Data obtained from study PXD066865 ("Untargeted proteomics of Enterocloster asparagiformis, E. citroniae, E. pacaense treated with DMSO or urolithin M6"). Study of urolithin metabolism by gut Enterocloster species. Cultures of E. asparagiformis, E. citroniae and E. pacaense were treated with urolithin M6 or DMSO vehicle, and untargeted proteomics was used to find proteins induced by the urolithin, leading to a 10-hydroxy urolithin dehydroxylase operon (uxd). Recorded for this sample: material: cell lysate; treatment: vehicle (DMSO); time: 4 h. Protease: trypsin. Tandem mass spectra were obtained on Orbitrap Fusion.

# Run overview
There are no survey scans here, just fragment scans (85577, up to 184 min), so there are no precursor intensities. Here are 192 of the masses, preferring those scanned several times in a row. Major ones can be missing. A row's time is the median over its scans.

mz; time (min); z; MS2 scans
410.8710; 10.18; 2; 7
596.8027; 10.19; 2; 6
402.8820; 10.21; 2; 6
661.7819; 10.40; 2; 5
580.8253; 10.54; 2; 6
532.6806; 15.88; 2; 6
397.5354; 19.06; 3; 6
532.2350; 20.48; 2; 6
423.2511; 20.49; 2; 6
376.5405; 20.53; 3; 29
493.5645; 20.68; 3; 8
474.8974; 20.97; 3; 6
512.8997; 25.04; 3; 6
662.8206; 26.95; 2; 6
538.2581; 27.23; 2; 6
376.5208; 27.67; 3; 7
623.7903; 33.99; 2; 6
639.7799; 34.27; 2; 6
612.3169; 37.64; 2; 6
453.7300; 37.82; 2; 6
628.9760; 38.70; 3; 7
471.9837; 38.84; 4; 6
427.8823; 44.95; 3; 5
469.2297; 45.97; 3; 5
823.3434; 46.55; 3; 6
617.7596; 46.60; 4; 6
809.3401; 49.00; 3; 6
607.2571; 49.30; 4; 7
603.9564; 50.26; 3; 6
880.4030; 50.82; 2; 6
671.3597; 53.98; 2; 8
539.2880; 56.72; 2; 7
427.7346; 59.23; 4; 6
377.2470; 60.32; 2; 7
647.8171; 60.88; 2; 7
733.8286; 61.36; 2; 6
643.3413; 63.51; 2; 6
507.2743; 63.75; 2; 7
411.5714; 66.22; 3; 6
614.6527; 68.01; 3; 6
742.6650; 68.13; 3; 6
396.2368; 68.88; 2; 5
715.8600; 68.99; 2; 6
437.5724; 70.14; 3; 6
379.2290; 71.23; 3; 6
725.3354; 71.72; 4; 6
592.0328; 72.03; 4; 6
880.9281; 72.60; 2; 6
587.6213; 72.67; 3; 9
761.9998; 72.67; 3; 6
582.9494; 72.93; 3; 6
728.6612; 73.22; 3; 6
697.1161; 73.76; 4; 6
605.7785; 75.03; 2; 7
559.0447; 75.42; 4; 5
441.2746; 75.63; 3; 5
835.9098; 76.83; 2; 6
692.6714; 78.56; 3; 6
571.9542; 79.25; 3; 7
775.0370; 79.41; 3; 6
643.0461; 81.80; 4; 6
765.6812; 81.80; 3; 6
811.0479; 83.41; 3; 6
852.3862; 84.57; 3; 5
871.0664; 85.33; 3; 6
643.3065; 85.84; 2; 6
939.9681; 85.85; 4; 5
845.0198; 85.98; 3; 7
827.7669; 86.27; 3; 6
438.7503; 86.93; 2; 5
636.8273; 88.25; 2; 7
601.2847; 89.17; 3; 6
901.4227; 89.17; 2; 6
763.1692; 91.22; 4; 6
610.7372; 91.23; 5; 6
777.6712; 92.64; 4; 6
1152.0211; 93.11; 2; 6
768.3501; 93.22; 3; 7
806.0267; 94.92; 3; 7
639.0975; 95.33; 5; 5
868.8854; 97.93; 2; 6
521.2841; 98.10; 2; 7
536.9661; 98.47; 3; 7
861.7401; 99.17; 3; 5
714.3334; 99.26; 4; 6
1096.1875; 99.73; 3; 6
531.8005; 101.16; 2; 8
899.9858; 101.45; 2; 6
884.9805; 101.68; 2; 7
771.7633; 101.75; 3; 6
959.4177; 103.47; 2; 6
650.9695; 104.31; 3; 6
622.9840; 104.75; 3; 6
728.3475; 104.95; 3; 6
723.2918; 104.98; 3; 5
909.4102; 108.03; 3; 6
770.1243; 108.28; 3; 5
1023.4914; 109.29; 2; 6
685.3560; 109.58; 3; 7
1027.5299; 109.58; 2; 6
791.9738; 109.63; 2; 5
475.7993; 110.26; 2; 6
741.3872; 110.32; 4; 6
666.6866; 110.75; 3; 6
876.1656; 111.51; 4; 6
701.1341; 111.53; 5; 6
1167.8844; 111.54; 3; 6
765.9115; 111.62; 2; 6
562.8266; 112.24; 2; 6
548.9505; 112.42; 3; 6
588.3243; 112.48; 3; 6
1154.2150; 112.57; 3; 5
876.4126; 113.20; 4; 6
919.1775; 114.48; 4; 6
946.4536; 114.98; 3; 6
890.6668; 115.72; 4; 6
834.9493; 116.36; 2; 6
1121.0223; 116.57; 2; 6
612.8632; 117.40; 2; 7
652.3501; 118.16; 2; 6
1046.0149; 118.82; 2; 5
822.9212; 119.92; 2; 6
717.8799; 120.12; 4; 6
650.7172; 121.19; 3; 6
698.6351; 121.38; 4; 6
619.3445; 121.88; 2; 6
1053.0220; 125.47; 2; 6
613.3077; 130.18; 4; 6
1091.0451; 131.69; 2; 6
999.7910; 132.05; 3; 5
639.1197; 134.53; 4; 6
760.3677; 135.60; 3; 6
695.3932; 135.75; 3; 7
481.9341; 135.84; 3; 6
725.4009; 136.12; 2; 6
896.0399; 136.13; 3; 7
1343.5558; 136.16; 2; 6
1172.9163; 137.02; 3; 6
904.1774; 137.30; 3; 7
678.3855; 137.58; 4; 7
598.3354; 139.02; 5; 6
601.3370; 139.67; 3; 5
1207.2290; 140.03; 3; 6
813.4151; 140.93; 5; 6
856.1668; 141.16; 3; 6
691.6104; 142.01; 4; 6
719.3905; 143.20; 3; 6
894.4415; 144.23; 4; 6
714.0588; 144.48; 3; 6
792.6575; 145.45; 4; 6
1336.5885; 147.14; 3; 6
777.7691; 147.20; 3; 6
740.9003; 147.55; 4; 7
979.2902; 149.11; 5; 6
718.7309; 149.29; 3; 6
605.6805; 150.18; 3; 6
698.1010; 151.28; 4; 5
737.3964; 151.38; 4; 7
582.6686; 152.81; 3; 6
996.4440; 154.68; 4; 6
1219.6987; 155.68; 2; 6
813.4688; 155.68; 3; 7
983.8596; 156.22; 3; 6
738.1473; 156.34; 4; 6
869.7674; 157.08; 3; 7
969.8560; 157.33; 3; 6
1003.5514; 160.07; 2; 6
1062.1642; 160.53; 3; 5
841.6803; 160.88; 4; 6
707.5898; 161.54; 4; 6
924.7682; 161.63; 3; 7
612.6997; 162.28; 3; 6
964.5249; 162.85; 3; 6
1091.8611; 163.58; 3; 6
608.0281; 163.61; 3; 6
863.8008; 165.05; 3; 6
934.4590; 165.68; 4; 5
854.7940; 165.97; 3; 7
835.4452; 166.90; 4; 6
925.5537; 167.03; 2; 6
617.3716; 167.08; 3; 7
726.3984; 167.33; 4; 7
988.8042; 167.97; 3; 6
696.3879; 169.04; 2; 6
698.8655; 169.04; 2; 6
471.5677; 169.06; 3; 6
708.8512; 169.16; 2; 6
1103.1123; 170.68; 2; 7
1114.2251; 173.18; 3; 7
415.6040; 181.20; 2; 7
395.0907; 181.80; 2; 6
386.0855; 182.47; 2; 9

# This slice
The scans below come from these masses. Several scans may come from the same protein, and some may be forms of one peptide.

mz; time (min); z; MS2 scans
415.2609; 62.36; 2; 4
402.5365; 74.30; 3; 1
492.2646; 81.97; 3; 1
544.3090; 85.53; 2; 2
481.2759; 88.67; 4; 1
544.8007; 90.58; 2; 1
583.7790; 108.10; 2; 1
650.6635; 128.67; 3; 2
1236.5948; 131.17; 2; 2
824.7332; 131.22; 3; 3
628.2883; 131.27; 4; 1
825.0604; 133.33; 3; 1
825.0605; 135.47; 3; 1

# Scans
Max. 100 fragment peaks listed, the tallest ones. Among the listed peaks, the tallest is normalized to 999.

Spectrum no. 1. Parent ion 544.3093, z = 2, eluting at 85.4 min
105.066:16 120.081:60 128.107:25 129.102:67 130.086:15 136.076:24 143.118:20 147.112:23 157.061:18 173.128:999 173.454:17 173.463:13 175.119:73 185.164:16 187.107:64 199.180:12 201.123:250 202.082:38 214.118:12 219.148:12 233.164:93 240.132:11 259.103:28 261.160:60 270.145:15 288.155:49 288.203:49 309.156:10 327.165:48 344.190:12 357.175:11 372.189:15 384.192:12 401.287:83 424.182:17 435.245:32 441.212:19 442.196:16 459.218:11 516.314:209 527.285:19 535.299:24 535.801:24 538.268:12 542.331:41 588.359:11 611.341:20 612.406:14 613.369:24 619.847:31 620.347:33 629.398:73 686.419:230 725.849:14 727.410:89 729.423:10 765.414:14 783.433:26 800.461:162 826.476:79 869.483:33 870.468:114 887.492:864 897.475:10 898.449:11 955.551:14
Fragment ions: a2 = 173.128 | y1 = 175.119 | b2 = 201.123 | internal-SN = 202.082 | internal-SNG = 259.103 | b3-H2O = 270.145 | b3 = 288.155 | y2 = 288.203 | internal-ISNG = 372.189 | y3 = 401.287 | y8-H2O^2 = 435.245 | b5-H2O = 441.212 | b5-NH3 = 442.196 | b5 = 459.218 | y4 = 516.314 | precursor-H2O^2 = 535.299 | precursor-H2O^2 M+1 = 535.801 | y5 = 629.398 | y6 = 686.419 | y7-NH3 = 783.433 | y7 = 800.461 | y8-H2O = 869.483 | y8-NH3 = 870.468 | y8 = 887.492
Peptide: SISNGIDIIR, 99%
Source protein: Oxaloacetate decarboxylase alpha subunit (ABID13_002800, A0AA41K5X9, Enterocloster citroniae)
Likely also present: LFVNAPNALK, 2+, precursor 543.82. Ions: y1 = 147.112 | b2 = 261.160 | y5 = 542.331 | y6 = 613.369 | y7 = 727.410 | y8 = 826.476

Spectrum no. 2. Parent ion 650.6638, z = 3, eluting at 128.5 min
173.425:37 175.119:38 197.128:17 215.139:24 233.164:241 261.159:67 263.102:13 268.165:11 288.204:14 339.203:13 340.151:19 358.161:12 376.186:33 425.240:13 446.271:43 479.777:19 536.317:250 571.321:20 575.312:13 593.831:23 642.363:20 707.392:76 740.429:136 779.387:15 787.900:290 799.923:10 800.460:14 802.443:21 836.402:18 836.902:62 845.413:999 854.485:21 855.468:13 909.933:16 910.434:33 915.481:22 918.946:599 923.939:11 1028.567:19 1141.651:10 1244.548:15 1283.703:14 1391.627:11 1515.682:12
Fragment ions: y1 = 175.119 | a2 = 233.164 | b2 = 261.159 | internal-FD = 263.102 | b3 = 376.186 | y4 = 446.271 | y8^2 = 479.777 | y9^2 = 536.317 | y5 = 575.312 | y10^2 = 593.831 | y12^2 = 707.392 | y13-NH3^2 = 779.387 | y13^2 = 787.900 | y7 = 802.443 | y14-H2O^2 = 836.402 | y14-NH3^2 = 836.902 | y14^2 = 845.413 | y15-NH3^2 = 910.434 | y15^2 = 918.946
Peptide: IFDC[+58.0055]LNDIRNLETAVR, 90%
Source protein: Oxaloacetate decarboxylase alpha subunit (ABID13_002800, A0AA41K5X9, Enterocloster citroniae)
Likely also present: ELDIPVAALLDTKGPEIR, 3+, precursor 650.70. Ions: y2 = 288.204 | b3 = 358.161 | y5 = 571.321 | y7 = 800.460 | y9 = 1028.567 | y10 = 1141.651

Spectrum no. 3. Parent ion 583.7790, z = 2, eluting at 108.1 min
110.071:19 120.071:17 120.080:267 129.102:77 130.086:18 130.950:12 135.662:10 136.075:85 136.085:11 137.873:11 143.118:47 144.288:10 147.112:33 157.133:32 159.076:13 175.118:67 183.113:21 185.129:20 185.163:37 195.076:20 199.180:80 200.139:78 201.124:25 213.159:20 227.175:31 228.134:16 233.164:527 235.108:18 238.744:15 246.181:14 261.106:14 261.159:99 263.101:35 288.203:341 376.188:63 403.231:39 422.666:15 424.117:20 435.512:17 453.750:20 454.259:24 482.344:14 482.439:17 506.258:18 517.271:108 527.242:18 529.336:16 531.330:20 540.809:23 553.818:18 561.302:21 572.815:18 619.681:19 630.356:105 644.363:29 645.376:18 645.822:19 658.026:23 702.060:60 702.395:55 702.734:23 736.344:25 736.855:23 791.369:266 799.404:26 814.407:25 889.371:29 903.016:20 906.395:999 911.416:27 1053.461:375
Relative to scan 2, the neutral mass is about 783.43 Da lighter. Shared peaks include that scan's b2, b3 and y1. Shifted by that mass, divided by the ion's charge: that scan's y15^2 to 527.242 (y8^2 here).
Fragment ions: immonium F = 120.080 | y1 = 175.118 | internal-LN-CO = 200.139 | internal-LN = 228.134 | a2 = 233.164 | internal-FD-CO = 235.108 | b2 = 261.159 | internal-FD = 263.101 | y2 = 288.203 | b3 = 376.188 | y3 = 403.231 | internal-FDC[+58.0055] = 424.117 | y4 = 517.271 | y8^2 = 527.242 | y5 = 630.356 | y6 = 791.369 | y7-NH3 = 889.371 | y7 = 906.395 | y8 = 1053.461
Peptide: IFDC[+58.0055]LNDIR, 90%
Source protein: Oxaloacetate decarboxylase alpha subunit (ABID13_002800, A0AA41K5X9, Enterocloster citroniae)

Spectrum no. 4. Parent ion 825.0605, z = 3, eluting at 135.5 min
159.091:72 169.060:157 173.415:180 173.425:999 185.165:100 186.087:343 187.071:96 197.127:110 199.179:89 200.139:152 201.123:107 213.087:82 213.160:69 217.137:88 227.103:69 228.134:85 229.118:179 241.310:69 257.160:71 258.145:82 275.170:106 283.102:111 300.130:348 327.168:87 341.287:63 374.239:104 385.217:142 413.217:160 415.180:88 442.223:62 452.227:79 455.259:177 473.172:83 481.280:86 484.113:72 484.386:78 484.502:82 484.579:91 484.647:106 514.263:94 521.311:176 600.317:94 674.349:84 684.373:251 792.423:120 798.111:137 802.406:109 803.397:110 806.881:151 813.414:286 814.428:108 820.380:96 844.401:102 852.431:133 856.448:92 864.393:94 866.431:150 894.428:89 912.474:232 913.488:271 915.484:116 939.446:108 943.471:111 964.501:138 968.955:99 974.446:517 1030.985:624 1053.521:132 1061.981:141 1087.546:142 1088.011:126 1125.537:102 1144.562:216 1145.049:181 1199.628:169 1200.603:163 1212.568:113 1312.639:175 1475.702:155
Fragment ions: b2-NH3 = 169.060 | b2 = 186.087 | y2-H2O = 257.160 | y2-NH3 = 258.145 | y2 = 275.170 | b3-NH3 = 283.102 | b3 = 300.130 | y3 = 374.239 | a4 = 385.217 | b4 = 413.217 | y4 = 521.311 | y5 = 684.373 | y13^2 = 806.881 | y6 = 813.414 | y14^2 = 864.393 | y7 = 912.474 | y16^2 = 974.446 | y17^2 = 1030.985 | y18^2 = 1087.546 | y19^2 = 1144.562 | y11 = 1312.639 | y12 = 1475.702
Peptide: GQNILGYN(+0.98)HYADDVVEYFVQK, 98%
Source protein: Oxaloacetate decarboxylase alpha subunit (ABID13_002800, A0AA41K5X9, Enterocloster citroniae)

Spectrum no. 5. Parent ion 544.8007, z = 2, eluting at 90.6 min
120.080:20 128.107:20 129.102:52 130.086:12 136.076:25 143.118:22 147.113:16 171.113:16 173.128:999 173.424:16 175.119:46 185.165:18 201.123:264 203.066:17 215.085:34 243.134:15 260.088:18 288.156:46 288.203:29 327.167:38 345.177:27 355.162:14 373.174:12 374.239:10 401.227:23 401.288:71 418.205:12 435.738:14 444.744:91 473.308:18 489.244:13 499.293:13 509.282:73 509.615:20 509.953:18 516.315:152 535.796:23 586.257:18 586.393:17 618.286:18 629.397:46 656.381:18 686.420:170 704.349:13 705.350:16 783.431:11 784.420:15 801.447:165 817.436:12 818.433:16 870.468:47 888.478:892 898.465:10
Against scan 1, this peptide measures about 0.98 Da heavier. Shared peaks include scan 1's b2, b3, y1, y2, y3, y4, y5 and y6. Moved by the same mass: scan 1's y7 to 801.447, y8 to 888.478.
Fragment ions: internal-GI-CO = 143.118 | internal-GI = 171.113 | a2 = 173.128 | y1 = 175.119 | b2 = 201.123 | internal-SN(+0.98) = 203.066 | internal-SN(+0.98)G = 260.088 | b3 = 288.156 | y2 = 288.203 | internal-ISN(+0.98)G = 373.174 | y7^2 = 401.227 | y3 = 401.288 | y8-H2O^2 = 435.738 | y8^2 = 444.744 | y4-NH3 = 499.293 | y4 = 516.315 | precursor-H2O^2 = 535.796 | y5 = 629.397 | y6 = 686.420 | y7-H2O = 783.431 | y7-NH3 = 784.420 | y7 = 801.447 | y8-H2O = 870.468 | y8 = 888.478
Peptide: SISN(+0.98)GIDIIR, 99%
Source protein: Oxaloacetate decarboxylase alpha subunit (ABID13_002800, A0AA41K5X9, Enterocloster citroniae)

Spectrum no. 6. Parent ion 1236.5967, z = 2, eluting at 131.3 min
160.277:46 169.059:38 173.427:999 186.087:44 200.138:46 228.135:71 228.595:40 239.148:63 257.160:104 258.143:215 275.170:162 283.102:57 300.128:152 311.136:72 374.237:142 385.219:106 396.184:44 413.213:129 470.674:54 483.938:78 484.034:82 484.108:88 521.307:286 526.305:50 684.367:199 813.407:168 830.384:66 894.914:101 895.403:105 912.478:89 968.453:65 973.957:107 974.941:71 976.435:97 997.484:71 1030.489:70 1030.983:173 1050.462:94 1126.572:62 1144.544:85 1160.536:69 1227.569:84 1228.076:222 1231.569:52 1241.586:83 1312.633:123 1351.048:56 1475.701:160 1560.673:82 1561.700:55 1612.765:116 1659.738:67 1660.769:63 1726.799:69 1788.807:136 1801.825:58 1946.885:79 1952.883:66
Against scan 4, the neutral mass is about 0.98 Da lighter. Recurring here: that scan's y2, y3, y4, y5, y6, y7, y11 and y12. Shifted by that mass, divided by the ion's charge: scan 4's y16^2 to 973.957, y17^2 to 1030.489.
Fragment ions: b2-NH3 = 169.059 | b2 = 186.087 | internal-NI-CO = 200.138 | internal-NI = 228.135 | y2-H2O = 257.160 | y2-NH3 = 258.143 | y2 = 275.170 | b3-NH3 = 283.102 | b3 = 300.128 | internal-YF = 311.136 | y3 = 374.237 | a4 = 385.219 | b4-NH3 = 396.184 | b4 = 413.213 | y4 = 521.307 | y5 = 684.367 | y6 = 813.407 | b15^2 = 830.384 | b16^2 = 894.914 | y7 = 912.478 | y16^2 = 973.957 | b17^2 = 976.435 | b9 = 997.484 | y17^2 = 1030.489 | y9 = 1126.572 | b10 = 1160.536 | precursor-H2O^2 = 1227.569 | precursor-NH3^2 = 1228.076 | b11 = 1231.569 | y10 = 1241.586 | y11 = 1312.633 | y12 = 1475.701 | y13 = 1612.765 | y14 = 1726.799 | b16 = 1788.807 | y16 = 1946.885
Peptide: GQNILGYNHYADDVVEYFVQK, 99%
Source protein: Oxaloacetate decarboxylase alpha subunit (ABID13_002800, A0AA41K5X9, Enterocloster citroniae)

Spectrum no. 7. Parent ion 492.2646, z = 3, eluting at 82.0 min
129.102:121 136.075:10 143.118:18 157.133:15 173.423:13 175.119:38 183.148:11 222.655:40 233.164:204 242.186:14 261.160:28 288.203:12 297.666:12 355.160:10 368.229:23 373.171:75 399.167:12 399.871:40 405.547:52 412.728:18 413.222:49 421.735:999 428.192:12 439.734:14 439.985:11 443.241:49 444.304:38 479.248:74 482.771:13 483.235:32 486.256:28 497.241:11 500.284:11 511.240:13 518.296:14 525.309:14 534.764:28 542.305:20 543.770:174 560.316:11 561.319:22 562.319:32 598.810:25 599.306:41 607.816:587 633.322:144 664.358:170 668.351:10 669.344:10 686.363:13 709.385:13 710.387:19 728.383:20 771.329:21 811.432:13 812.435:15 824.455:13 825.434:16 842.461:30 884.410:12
Fragment ions: y1 = 175.119 | y3^2 = 222.655 | a2 = 233.164 | internal-LK = 242.186 | b2 = 261.160 | y2 = 288.203 | internal-KED-H2O = 355.160 | internal-KED = 373.171 | internal-DPW = 399.167 | y9^3 = 405.547 | y6-H2O^2 = 412.728 | y6-NH3^2 = 413.222 | y6^2 = 421.735 | y10^3 = 443.241 | y3 = 444.304 | y7^2 = 479.248 | precursor-H2O^3 = 486.256 | b4-H2O = 500.284 | b4 = 518.296 | y8-H2O^2 = 534.764 | y4-NH3 = 542.305 | y8^2 = 543.770 | y9-H2O^2 = 598.810 | y9-NH3^2 = 599.306 | y9^2 = 607.816 | b5 = 633.322 | y10^2 = 664.358 | internal-PWDRL = 668.351 | y5-NH3 = 728.383 | y6-H2O = 824.455 | y6-NH3 = 825.434 | y6 = 842.461
Peptide: FLKEDPWDRLR, 90%; else FLKEDPWDRIR, 10%
Source protein: Oxaloacetate decarboxylase alpha subunit (ABID13_002800, A0AA41K5X9, Enterocloster citroniae)

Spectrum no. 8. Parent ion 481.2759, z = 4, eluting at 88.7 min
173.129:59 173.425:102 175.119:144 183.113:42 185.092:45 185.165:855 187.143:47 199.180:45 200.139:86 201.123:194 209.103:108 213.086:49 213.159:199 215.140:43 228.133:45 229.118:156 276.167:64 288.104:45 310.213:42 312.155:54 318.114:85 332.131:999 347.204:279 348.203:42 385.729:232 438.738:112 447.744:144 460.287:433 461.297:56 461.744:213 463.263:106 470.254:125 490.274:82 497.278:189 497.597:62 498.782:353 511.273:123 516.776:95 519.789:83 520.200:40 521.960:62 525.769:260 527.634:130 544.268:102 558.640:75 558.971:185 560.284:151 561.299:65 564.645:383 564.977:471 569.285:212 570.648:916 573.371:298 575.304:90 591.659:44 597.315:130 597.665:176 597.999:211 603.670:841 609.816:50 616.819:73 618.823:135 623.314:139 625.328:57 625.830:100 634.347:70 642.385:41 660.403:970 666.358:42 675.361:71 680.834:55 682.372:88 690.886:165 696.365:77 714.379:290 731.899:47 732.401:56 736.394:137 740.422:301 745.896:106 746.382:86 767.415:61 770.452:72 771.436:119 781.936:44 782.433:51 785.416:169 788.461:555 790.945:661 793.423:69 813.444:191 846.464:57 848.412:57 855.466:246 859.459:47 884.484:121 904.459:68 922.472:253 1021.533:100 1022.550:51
Fragment ions: internal-TV-CO = 173.129 | y1 = 175.119 | internal-TV-H2O = 183.113 | a2 = 185.165 | internal-TV = 201.123 | internal-AH = 209.103 | b2 = 213.159 | internal-VE = 229.118 | y2 = 276.167 | y3 = 347.204 | y7-H2O^2 = 385.729 | y4 = 460.287 | y8^2 = 463.263 | y9^2 = 498.782 | y14^3 = 527.634 | y15^3 = 570.648 | y5 = 573.371 | y16^3 = 603.670 | y11-NH3^2 = 625.830 | y11^2 = 634.347 | y6 = 660.403 | b12-H2O^2 = 666.358 | b12^2 = 675.361 | y12-NH3^2 = 682.372 | y12^2 = 690.886 | b13^2 = 731.899 | b13^2 M+1 = 732.401 | y13^2 = 740.422 | y7-H2O = 770.452 | y7-NH3 = 771.436 | y14-H2O^2 = 781.936 | y14-NH3^2 = 782.433 | y7 = 788.461 | y14^2 = 790.945 | y15-H2O^2 = 846.464 | y15^2 = 855.466
Peptide: IVETVLRDAHQSLLATR, 99%
Source protein: Oxaloacetate decarboxylase alpha subunit (ABID13_002800, A0AA41K5X9, Enterocloster citroniae)

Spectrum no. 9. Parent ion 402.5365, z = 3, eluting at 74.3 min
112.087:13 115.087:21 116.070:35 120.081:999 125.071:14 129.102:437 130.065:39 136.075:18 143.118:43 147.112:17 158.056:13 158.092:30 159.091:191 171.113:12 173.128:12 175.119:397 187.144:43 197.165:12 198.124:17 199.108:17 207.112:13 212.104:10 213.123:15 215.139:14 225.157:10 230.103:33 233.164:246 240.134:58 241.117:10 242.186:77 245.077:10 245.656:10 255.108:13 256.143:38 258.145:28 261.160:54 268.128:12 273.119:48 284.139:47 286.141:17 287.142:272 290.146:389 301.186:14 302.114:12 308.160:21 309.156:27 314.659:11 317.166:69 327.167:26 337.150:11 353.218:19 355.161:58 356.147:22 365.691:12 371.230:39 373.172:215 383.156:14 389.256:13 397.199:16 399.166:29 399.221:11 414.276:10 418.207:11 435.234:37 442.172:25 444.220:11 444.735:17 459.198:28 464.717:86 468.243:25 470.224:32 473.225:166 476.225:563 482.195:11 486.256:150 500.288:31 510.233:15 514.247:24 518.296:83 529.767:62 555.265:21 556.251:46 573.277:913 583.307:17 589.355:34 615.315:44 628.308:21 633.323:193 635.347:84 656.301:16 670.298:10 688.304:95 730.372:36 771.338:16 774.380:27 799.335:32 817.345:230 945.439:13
Compared with scan 7, the neutral mass is about 269.18 Da lighter. Shared peaks include scan 7's b2, b4, b5 and y1. Shifted by that mass, divided by the ion's charge: scan 7's y6 to 573.277 (y4 here), y6^2 to 287.142 (y4^2 here), y9^2 to 473.225 (y7^2 here), y10^2 to 529.767 (y8^2 here).
Fragment ions: immonium R-NH3 = 112.087 | immonium F = 120.081 | y1-NH3 = 158.092 | immonium W = 159.091 | y1 = 175.119 | y3-NH3^2 = 230.103 | a2 = 233.164 | internal-KE-H2O = 240.134 | internal-LK = 242.186 | internal-ED = 245.077 | internal-PW-CO = 256.143 | internal-KE = 258.145 | b2 = 261.160 | y2-NH3 = 273.119 | internal-PW = 284.139 | y4^2 = 287.142 | y2 = 290.146 | internal-WD = 302.114 | b5-H2O^2 = 308.160 | b5^2 = 317.166 | internal-LKE-H2O = 353.218 | internal-KED-H2O = 355.161 | b6^2 = 365.691 | internal-LKE = 371.230 | internal-KED = 373.172 | b3 = 389.256 | internal-DPW = 399.166 | y3-NH3 = 459.198 | internal-KEDP = 470.224 | y7^2 = 473.225 | y3 = 476.225 | internal-LKED = 486.256 | b4-H2O = 500.288 | b4 = 518.296 | y8^2 = 529.767 | y4-H2O = 555.265 | y4-NH3 = 556.251 | y4 = 573.277 | b5-H2O = 615.315 | b5 = 633.323 | y5-H2O = 670.298 | y5 = 688.304 | b6 = 730.372 | y6-H2O = 799.335 | y6 = 817.345 | y7 = 945.439
Peptide: FLKEDPWDR, 99%
Source protein: Oxaloacetate decarboxylase alpha subunit (ABID13_002800, A0AA41K5X9, Enterocloster citroniae)

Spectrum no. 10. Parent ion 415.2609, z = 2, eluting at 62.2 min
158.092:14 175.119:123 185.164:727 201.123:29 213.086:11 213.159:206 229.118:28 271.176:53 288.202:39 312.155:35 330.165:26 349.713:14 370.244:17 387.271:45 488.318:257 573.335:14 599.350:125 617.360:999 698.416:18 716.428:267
Fragment ions: y1-NH3 = 158.092 | y1 = 175.119 | a2 = 185.164 | internal-TV = 201.123 | b2 = 213.159 | internal-VE = 229.118 | y2-NH3 = 271.176 | y2 = 288.202 | internal-VET-H2O = 312.155 | internal-VET = 330.165 | y6-H2O^2 = 349.713 | y3-NH3 = 370.244 | y3 = 387.271 | y4 = 488.318 | y5-H2O = 599.350 | y5 = 617.360 | y6-H2O = 698.416 | y6 = 716.428
Peptide: IVETVLR, 99%
Source protein: Oxaloacetate decarboxylase alpha subunit (ABID13_002800, A0AA41K5X9, Enterocloster citroniae)

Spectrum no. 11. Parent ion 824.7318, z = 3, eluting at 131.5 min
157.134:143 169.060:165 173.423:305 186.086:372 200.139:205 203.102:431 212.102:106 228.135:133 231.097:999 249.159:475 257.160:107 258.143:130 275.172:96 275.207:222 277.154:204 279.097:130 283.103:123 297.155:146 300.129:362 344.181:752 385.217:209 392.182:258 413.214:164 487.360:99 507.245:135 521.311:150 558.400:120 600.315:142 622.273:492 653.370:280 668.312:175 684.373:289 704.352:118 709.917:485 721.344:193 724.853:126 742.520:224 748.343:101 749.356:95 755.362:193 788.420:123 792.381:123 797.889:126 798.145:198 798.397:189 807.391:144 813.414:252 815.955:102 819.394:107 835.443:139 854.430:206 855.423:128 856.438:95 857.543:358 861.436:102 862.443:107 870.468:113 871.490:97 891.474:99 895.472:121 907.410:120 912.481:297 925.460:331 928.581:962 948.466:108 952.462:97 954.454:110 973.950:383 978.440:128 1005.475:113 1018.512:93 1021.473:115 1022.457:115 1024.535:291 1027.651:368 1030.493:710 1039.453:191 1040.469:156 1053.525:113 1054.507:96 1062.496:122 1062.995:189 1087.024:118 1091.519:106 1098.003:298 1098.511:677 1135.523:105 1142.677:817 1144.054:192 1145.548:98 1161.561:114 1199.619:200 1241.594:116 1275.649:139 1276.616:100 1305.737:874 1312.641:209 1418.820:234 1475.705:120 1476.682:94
Same neutral mass as scan 6, in a different charge state and at about the same time. The peaks in common include scan 6's y5, y6, y7, y10, y11, y12, y16^2 and y17^2.
Fragment ions: b2-NH3 = 169.060 | b2 = 186.086 | y2-H2O = 257.160 | y2-NH3 = 258.143 | y2 = 275.172 | b3-NH3 = 283.103 | b3 = 300.129 | a4 = 385.217 | internal-VEY = 392.182 | b4 = 413.214 | y4 = 521.311 | y5 = 684.373 | y13-H2O^2 = 797.889 | y13-H2O^2 M+1 = 798.397 | y6 = 813.414 | y7 = 912.481 | y16^2 = 973.950 | y17-H2O^2 = 1021.473 | y17^2 = 1030.493 | y18^2 = 1087.024 | y19^2 = 1144.054 | y10 = 1241.594 | y11 = 1312.641 | y12 = 1475.705
Peptide: GQNILGYNHYADDVVEYFVQK, 99%
Source protein: Oxaloacetate decarboxylase alpha subunit (ABID13_002800, A0AA41K5X9, Enterocloster citroniae)

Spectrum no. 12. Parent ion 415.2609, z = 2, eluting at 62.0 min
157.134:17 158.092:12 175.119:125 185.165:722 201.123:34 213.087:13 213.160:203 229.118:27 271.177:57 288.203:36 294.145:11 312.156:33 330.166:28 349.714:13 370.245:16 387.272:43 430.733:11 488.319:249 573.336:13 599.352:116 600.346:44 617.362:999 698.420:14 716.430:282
Same precursor as scan 10 and at about the same time. Shared peaks include that scan's b2, y1, y2, y3, y4, y5 and y6.
Fragment ions: y1-NH3 = 158.092 | y1 = 175.119 | a2 = 185.165 | internal-TV = 201.123 | b2 = 213.160 | internal-VE = 229.118 | y2-NH3 = 271.177 | y2 = 288.203 | internal-VET-H2O = 312.156 | internal-VET = 330.166 | y6-H2O^2 = 349.714 | y3-NH3 = 370.245 | y3 = 387.272 | y4 = 488.319 | y5-H2O = 599.352 | y5 = 617.362 | y6-H2O = 698.420 | y6 = 716.430
Peptide: IVETVLR, 99%
Source protein: Oxaloacetate decarboxylase alpha subunit (ABID13_002800, A0AA41K5X9, Enterocloster citroniae)

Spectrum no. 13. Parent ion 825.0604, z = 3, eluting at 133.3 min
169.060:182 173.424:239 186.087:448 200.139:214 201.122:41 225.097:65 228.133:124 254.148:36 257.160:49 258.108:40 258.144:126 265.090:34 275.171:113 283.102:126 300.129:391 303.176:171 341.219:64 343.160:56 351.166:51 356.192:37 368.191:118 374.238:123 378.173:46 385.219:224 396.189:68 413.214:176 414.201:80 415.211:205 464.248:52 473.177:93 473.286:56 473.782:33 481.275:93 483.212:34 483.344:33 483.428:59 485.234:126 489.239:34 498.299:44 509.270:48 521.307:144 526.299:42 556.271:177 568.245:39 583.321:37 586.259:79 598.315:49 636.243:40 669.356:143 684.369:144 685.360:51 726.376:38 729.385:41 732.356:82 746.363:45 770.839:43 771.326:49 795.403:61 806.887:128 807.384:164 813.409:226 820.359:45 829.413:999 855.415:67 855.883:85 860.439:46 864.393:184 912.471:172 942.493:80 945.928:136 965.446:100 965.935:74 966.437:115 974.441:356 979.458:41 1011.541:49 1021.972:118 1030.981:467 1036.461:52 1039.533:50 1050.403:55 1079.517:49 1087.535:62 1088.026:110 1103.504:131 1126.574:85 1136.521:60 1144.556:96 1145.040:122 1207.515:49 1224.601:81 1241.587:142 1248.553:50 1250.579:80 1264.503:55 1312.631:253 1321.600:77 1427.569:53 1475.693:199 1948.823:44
The same precursor as scan 4, but 2 min earlier. The peaks in common include that scan's y11, y12, y13^2, y14^2, y16^2, y17^2, y18^2 and y19^2.
Fragment ions: b2-NH3 = 169.060 | b2 = 186.087 | internal-NI-CO = 200.139 | internal-NI = 228.133 | y2-H2O = 257.160 | y2-NH3 = 258.144 | y2 = 275.171 | b3-NH3 = 283.102 | b3 = 300.129 | internal-NIL = 341.219 | internal-QNI = 356.192 | y3 = 374.238 | a4 = 385.219 | b4-NH3 = 396.189 | b4 = 413.214 | internal-GYN(+0.98)H = 473.177 | a5 = 498.299 | b5-NH3 = 509.270 | y4 = 521.307 | b5 = 526.299 | b6 = 583.321 | y5 = 684.369 | y6-H2O = 795.403 | y13^2 = 806.887 | y13^2 M+1 = 807.384 | y6 = 813.409 | y14-NH3^2 = 855.883 | y14^2 = 864.393 | y7 = 912.471 | y15^2 = 945.928 | y16-H2O^2 = 965.446 | y16-NH3^2 = 965.935 | y16-NH3^2 M+1 = 966.437 | y16^2 = 974.441 | y8 = 1011.541 | y17-H2O^2 = 1021.972 | y17^2 = 1030.981 | y18^2 = 1087.535 | y9 = 1126.574 | y19^2 = 1144.556 | y10 = 1241.587 | y11 = 1312.631 | y12 = 1475.693
Peptide: GQNILGYN(+0.98)HYADDVVEYFVQK, 98%
Source protein: Oxaloacetate decarboxylase alpha subunit (ABID13_002800, A0AA41K5X9, Enterocloster citroniae)

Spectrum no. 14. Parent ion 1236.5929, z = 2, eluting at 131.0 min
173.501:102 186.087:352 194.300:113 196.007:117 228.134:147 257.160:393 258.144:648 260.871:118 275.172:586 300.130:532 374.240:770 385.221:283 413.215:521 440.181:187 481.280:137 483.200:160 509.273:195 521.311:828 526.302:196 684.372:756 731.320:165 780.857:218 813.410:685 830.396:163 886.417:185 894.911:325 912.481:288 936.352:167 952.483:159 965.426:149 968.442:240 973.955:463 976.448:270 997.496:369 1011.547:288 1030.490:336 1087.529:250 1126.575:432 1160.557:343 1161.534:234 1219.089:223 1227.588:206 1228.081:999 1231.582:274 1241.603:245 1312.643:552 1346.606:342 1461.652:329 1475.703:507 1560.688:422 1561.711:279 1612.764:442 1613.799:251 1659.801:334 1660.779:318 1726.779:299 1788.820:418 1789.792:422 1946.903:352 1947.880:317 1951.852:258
Same neutral mass as scan 11, in a different charge state and at about the same time. Shared peaks include scan 11's y5, y6, y7, y10, y11, y12, y16^2 and y17^2.
Fragment ions: b2 = 186.087 | internal-NI = 228.134 | y2-H2O = 257.160 | y2-NH3 = 258.144 | y2 = 275.172 | b3 = 300.130 | y3 = 374.240 | a4 = 385.221 | b4 = 413.215 | internal-EYF = 440.181 | b5-NH3 = 509.273 | y4 = 521.311 | b5 = 526.302 | y5 = 684.372 | b13^2 = 731.320 | b14^2 = 780.857 | y6 = 813.410 | b15^2 = 830.396 | b16^2 = 894.911 | y7 = 912.481 | y16-NH3^2 = 965.426 | y16^2 = 973.955 | b17^2 = 976.448 | b9 = 997.496 | y8 = 1011.547 | y17^2 = 1030.490 | y9 = 1126.575 | b10 = 1160.557 | precursor-H2O^2 = 1227.588 | precursor-NH3^2 = 1228.081 | b11 = 1231.582 | y10 = 1241.603 | y11 = 1312.643 | b12 = 1346.606 | b13 = 1461.652 | y12 = 1475.703 | b14 = 1560.688 | y13 = 1612.764 | b15 = 1659.801 | y14 = 1726.779 | b16 = 1788.820 | y16 = 1946.903 | b17 = 1951.852
Peptide: GQNILGYNHYADDVVEYFVQK, 99%
Source protein: Oxaloacetate decarboxylase alpha subunit (ABID13_002800, A0AA41K5X9, Enterocloster citroniae)

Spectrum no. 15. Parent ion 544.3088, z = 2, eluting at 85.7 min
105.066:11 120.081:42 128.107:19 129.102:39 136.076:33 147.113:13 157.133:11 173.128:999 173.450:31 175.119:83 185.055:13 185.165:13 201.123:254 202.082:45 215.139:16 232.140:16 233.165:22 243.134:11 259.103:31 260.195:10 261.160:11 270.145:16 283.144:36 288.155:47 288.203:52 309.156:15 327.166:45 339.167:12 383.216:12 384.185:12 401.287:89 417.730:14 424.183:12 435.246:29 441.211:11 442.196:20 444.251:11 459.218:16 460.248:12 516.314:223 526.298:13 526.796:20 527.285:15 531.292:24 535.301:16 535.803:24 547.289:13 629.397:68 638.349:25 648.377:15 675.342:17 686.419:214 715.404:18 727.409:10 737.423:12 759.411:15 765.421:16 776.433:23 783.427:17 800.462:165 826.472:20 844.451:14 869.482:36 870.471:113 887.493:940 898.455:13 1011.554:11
Same precursor as scan 1 and at about the same time. Recurring here: that scan's y1, y2, y3, y4, y5, y6, y7 and y8.
Fragment ions: a2 = 173.128 | y1 = 175.119 | b2 = 201.123 | internal-SN = 202.082 | internal-SNG = 259.103 | b3-H2O = 270.145 | b3 = 288.155 | y2 = 288.203 | b4-H2O = 384.185 | y3 = 401.287 | y8-H2O^2 = 435.246 | b5-H2O = 441.211 | b5-NH3 = 442.196 | y8^2 = 444.251 | b5 = 459.218 | y4 = 516.314 | precursor-H2O^2 = 535.301 | y5 = 629.397 | y6 = 686.419 | y7 = 800.462 | y8-H2O = 869.482 | y8-NH3 = 870.471 | y8 = 887.493
Peptide: SISNGIDIIR, 99%
Source protein: Oxaloacetate decarboxylase alpha subunit (ABID13_002800, A0AA41K5X9, Enterocloster citroniae)

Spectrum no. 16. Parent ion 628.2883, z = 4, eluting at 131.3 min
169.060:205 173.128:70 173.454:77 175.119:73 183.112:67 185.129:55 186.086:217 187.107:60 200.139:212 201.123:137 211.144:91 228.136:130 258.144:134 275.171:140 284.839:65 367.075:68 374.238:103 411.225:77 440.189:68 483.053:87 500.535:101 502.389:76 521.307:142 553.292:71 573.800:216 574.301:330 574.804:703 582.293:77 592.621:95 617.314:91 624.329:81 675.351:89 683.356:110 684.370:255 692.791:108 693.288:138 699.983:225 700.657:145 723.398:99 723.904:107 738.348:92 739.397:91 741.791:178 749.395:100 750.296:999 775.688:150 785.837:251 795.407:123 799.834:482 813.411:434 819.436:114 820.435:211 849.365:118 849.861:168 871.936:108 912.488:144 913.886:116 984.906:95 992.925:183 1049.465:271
Against scan 6, the neutral mass is about 37.95 Da heavier. Shared peaks include scan 6's b2, y2, y3, y4, y5, y6 and y7. Moved by the same mass, divided by the ion's charge: that scan's b15^2 to 849.365, b16^2 to 913.886, y16^2 to 992.925, y17^2 to 1049.465.
Fragment ions: b2-NH3 = 169.060 | b2 = 186.086 | internal-NI-CO = 200.139 | internal-NI = 228.136 | y2-NH3 = 258.144 | y2 = 275.171 | y3 = 374.238 | y4 = 521.307 | y5 = 684.370 | b12^2 = 692.791 | b12^2 M+1 = 693.288 | y17^3 = 699.983 | b13-NH3^2 = 741.791 | b13^2 = 750.296 | y19^3 = 775.688 | y6-H2O = 795.407 | b14^2 = 799.834 | y6 = 813.411 | b15^2 = 849.365 | b15^2 M+1 = 849.861 | y7 = 912.488 | b16^2 = 913.886 | y16^2 = 992.925 | y17^2 = 1049.465
Peptide: GQNILGYNHYADDVVEYFVQK with a calcium ion in place of two protons (+37.947 Da) (unlocalised), 90%
Source protein: Oxaloacetate decarboxylase alpha subunit (ABID13_002800, A0AA41K5X9, Enterocloster citroniae)

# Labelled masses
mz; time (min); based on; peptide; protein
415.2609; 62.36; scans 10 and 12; IVETVLR; Oxaloacetate decarboxylase alpha subunit (A0AA41K5X9)
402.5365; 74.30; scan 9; FLKEDPWDR; Oxaloacetate decarboxylase alpha subunit (A0AA41K5X9)
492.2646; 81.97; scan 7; FLKEDPWDRLR; Oxaloacetate decarboxylase alpha subunit (A0AA41K5X9)
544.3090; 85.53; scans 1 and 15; SISNGIDIIR; Oxaloacetate decarboxylase alpha subunit (A0AA41K5X9)
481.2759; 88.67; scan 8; IVETVLRDAHQSLLATR; Oxaloacetate decarboxylase alpha subunit (A0AA41K5X9)
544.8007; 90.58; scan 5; SISN(+0.98)GIDIIR; Oxaloacetate decarboxylase alpha subunit (A0AA41K5X9)
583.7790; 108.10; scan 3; IFDC[+58.0055]LNDIR; Oxaloacetate decarboxylase alpha subunit (A0AA41K5X9)
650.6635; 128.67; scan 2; IFDC[+58.0055]LNDIRNLETAVR; Oxaloacetate decarboxylase alpha subunit (A0AA41K5X9)
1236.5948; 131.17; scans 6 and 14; GQNILGYNHYADDVVEYFVQK; Oxaloacetate decarboxylase alpha subunit (A0AA41K5X9)
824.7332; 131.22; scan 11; GQNILGYNHYADDVVEYFVQK; Oxaloacetate decarboxylase alpha subunit (A0AA41K5X9)
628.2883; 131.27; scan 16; GQNILGYNHYADDVVEYFVQK, carrying a calcium ion in place of two protons (+37.947 Da) at an undetermined site; Oxaloacetate decarboxylase alpha subunit (A0AA41K5X9)
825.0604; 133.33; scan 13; GQNILGYN(+0.98)HYADDVVEYFVQK; Oxaloacetate decarboxylase alpha subunit (A0AA41K5X9)
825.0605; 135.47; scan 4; GQNILGYN(+0.98)HYADDVVEYFVQK; Oxaloacetate decarboxylase alpha subunit (A0AA41K5X9)

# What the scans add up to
- Scans 1, 2, 3, 4, 5, 6, 7, 8, 9, 10, 11, 12, 13, 14, 15 and 16: 8 peptides of Oxaloacetate decarboxylase alpha subunit (ABID13_002800, A0AA41K5X9, Enterocloster citroniae). These scans cover residues 11-27, 62-72 and 89-135 of its 470 residues.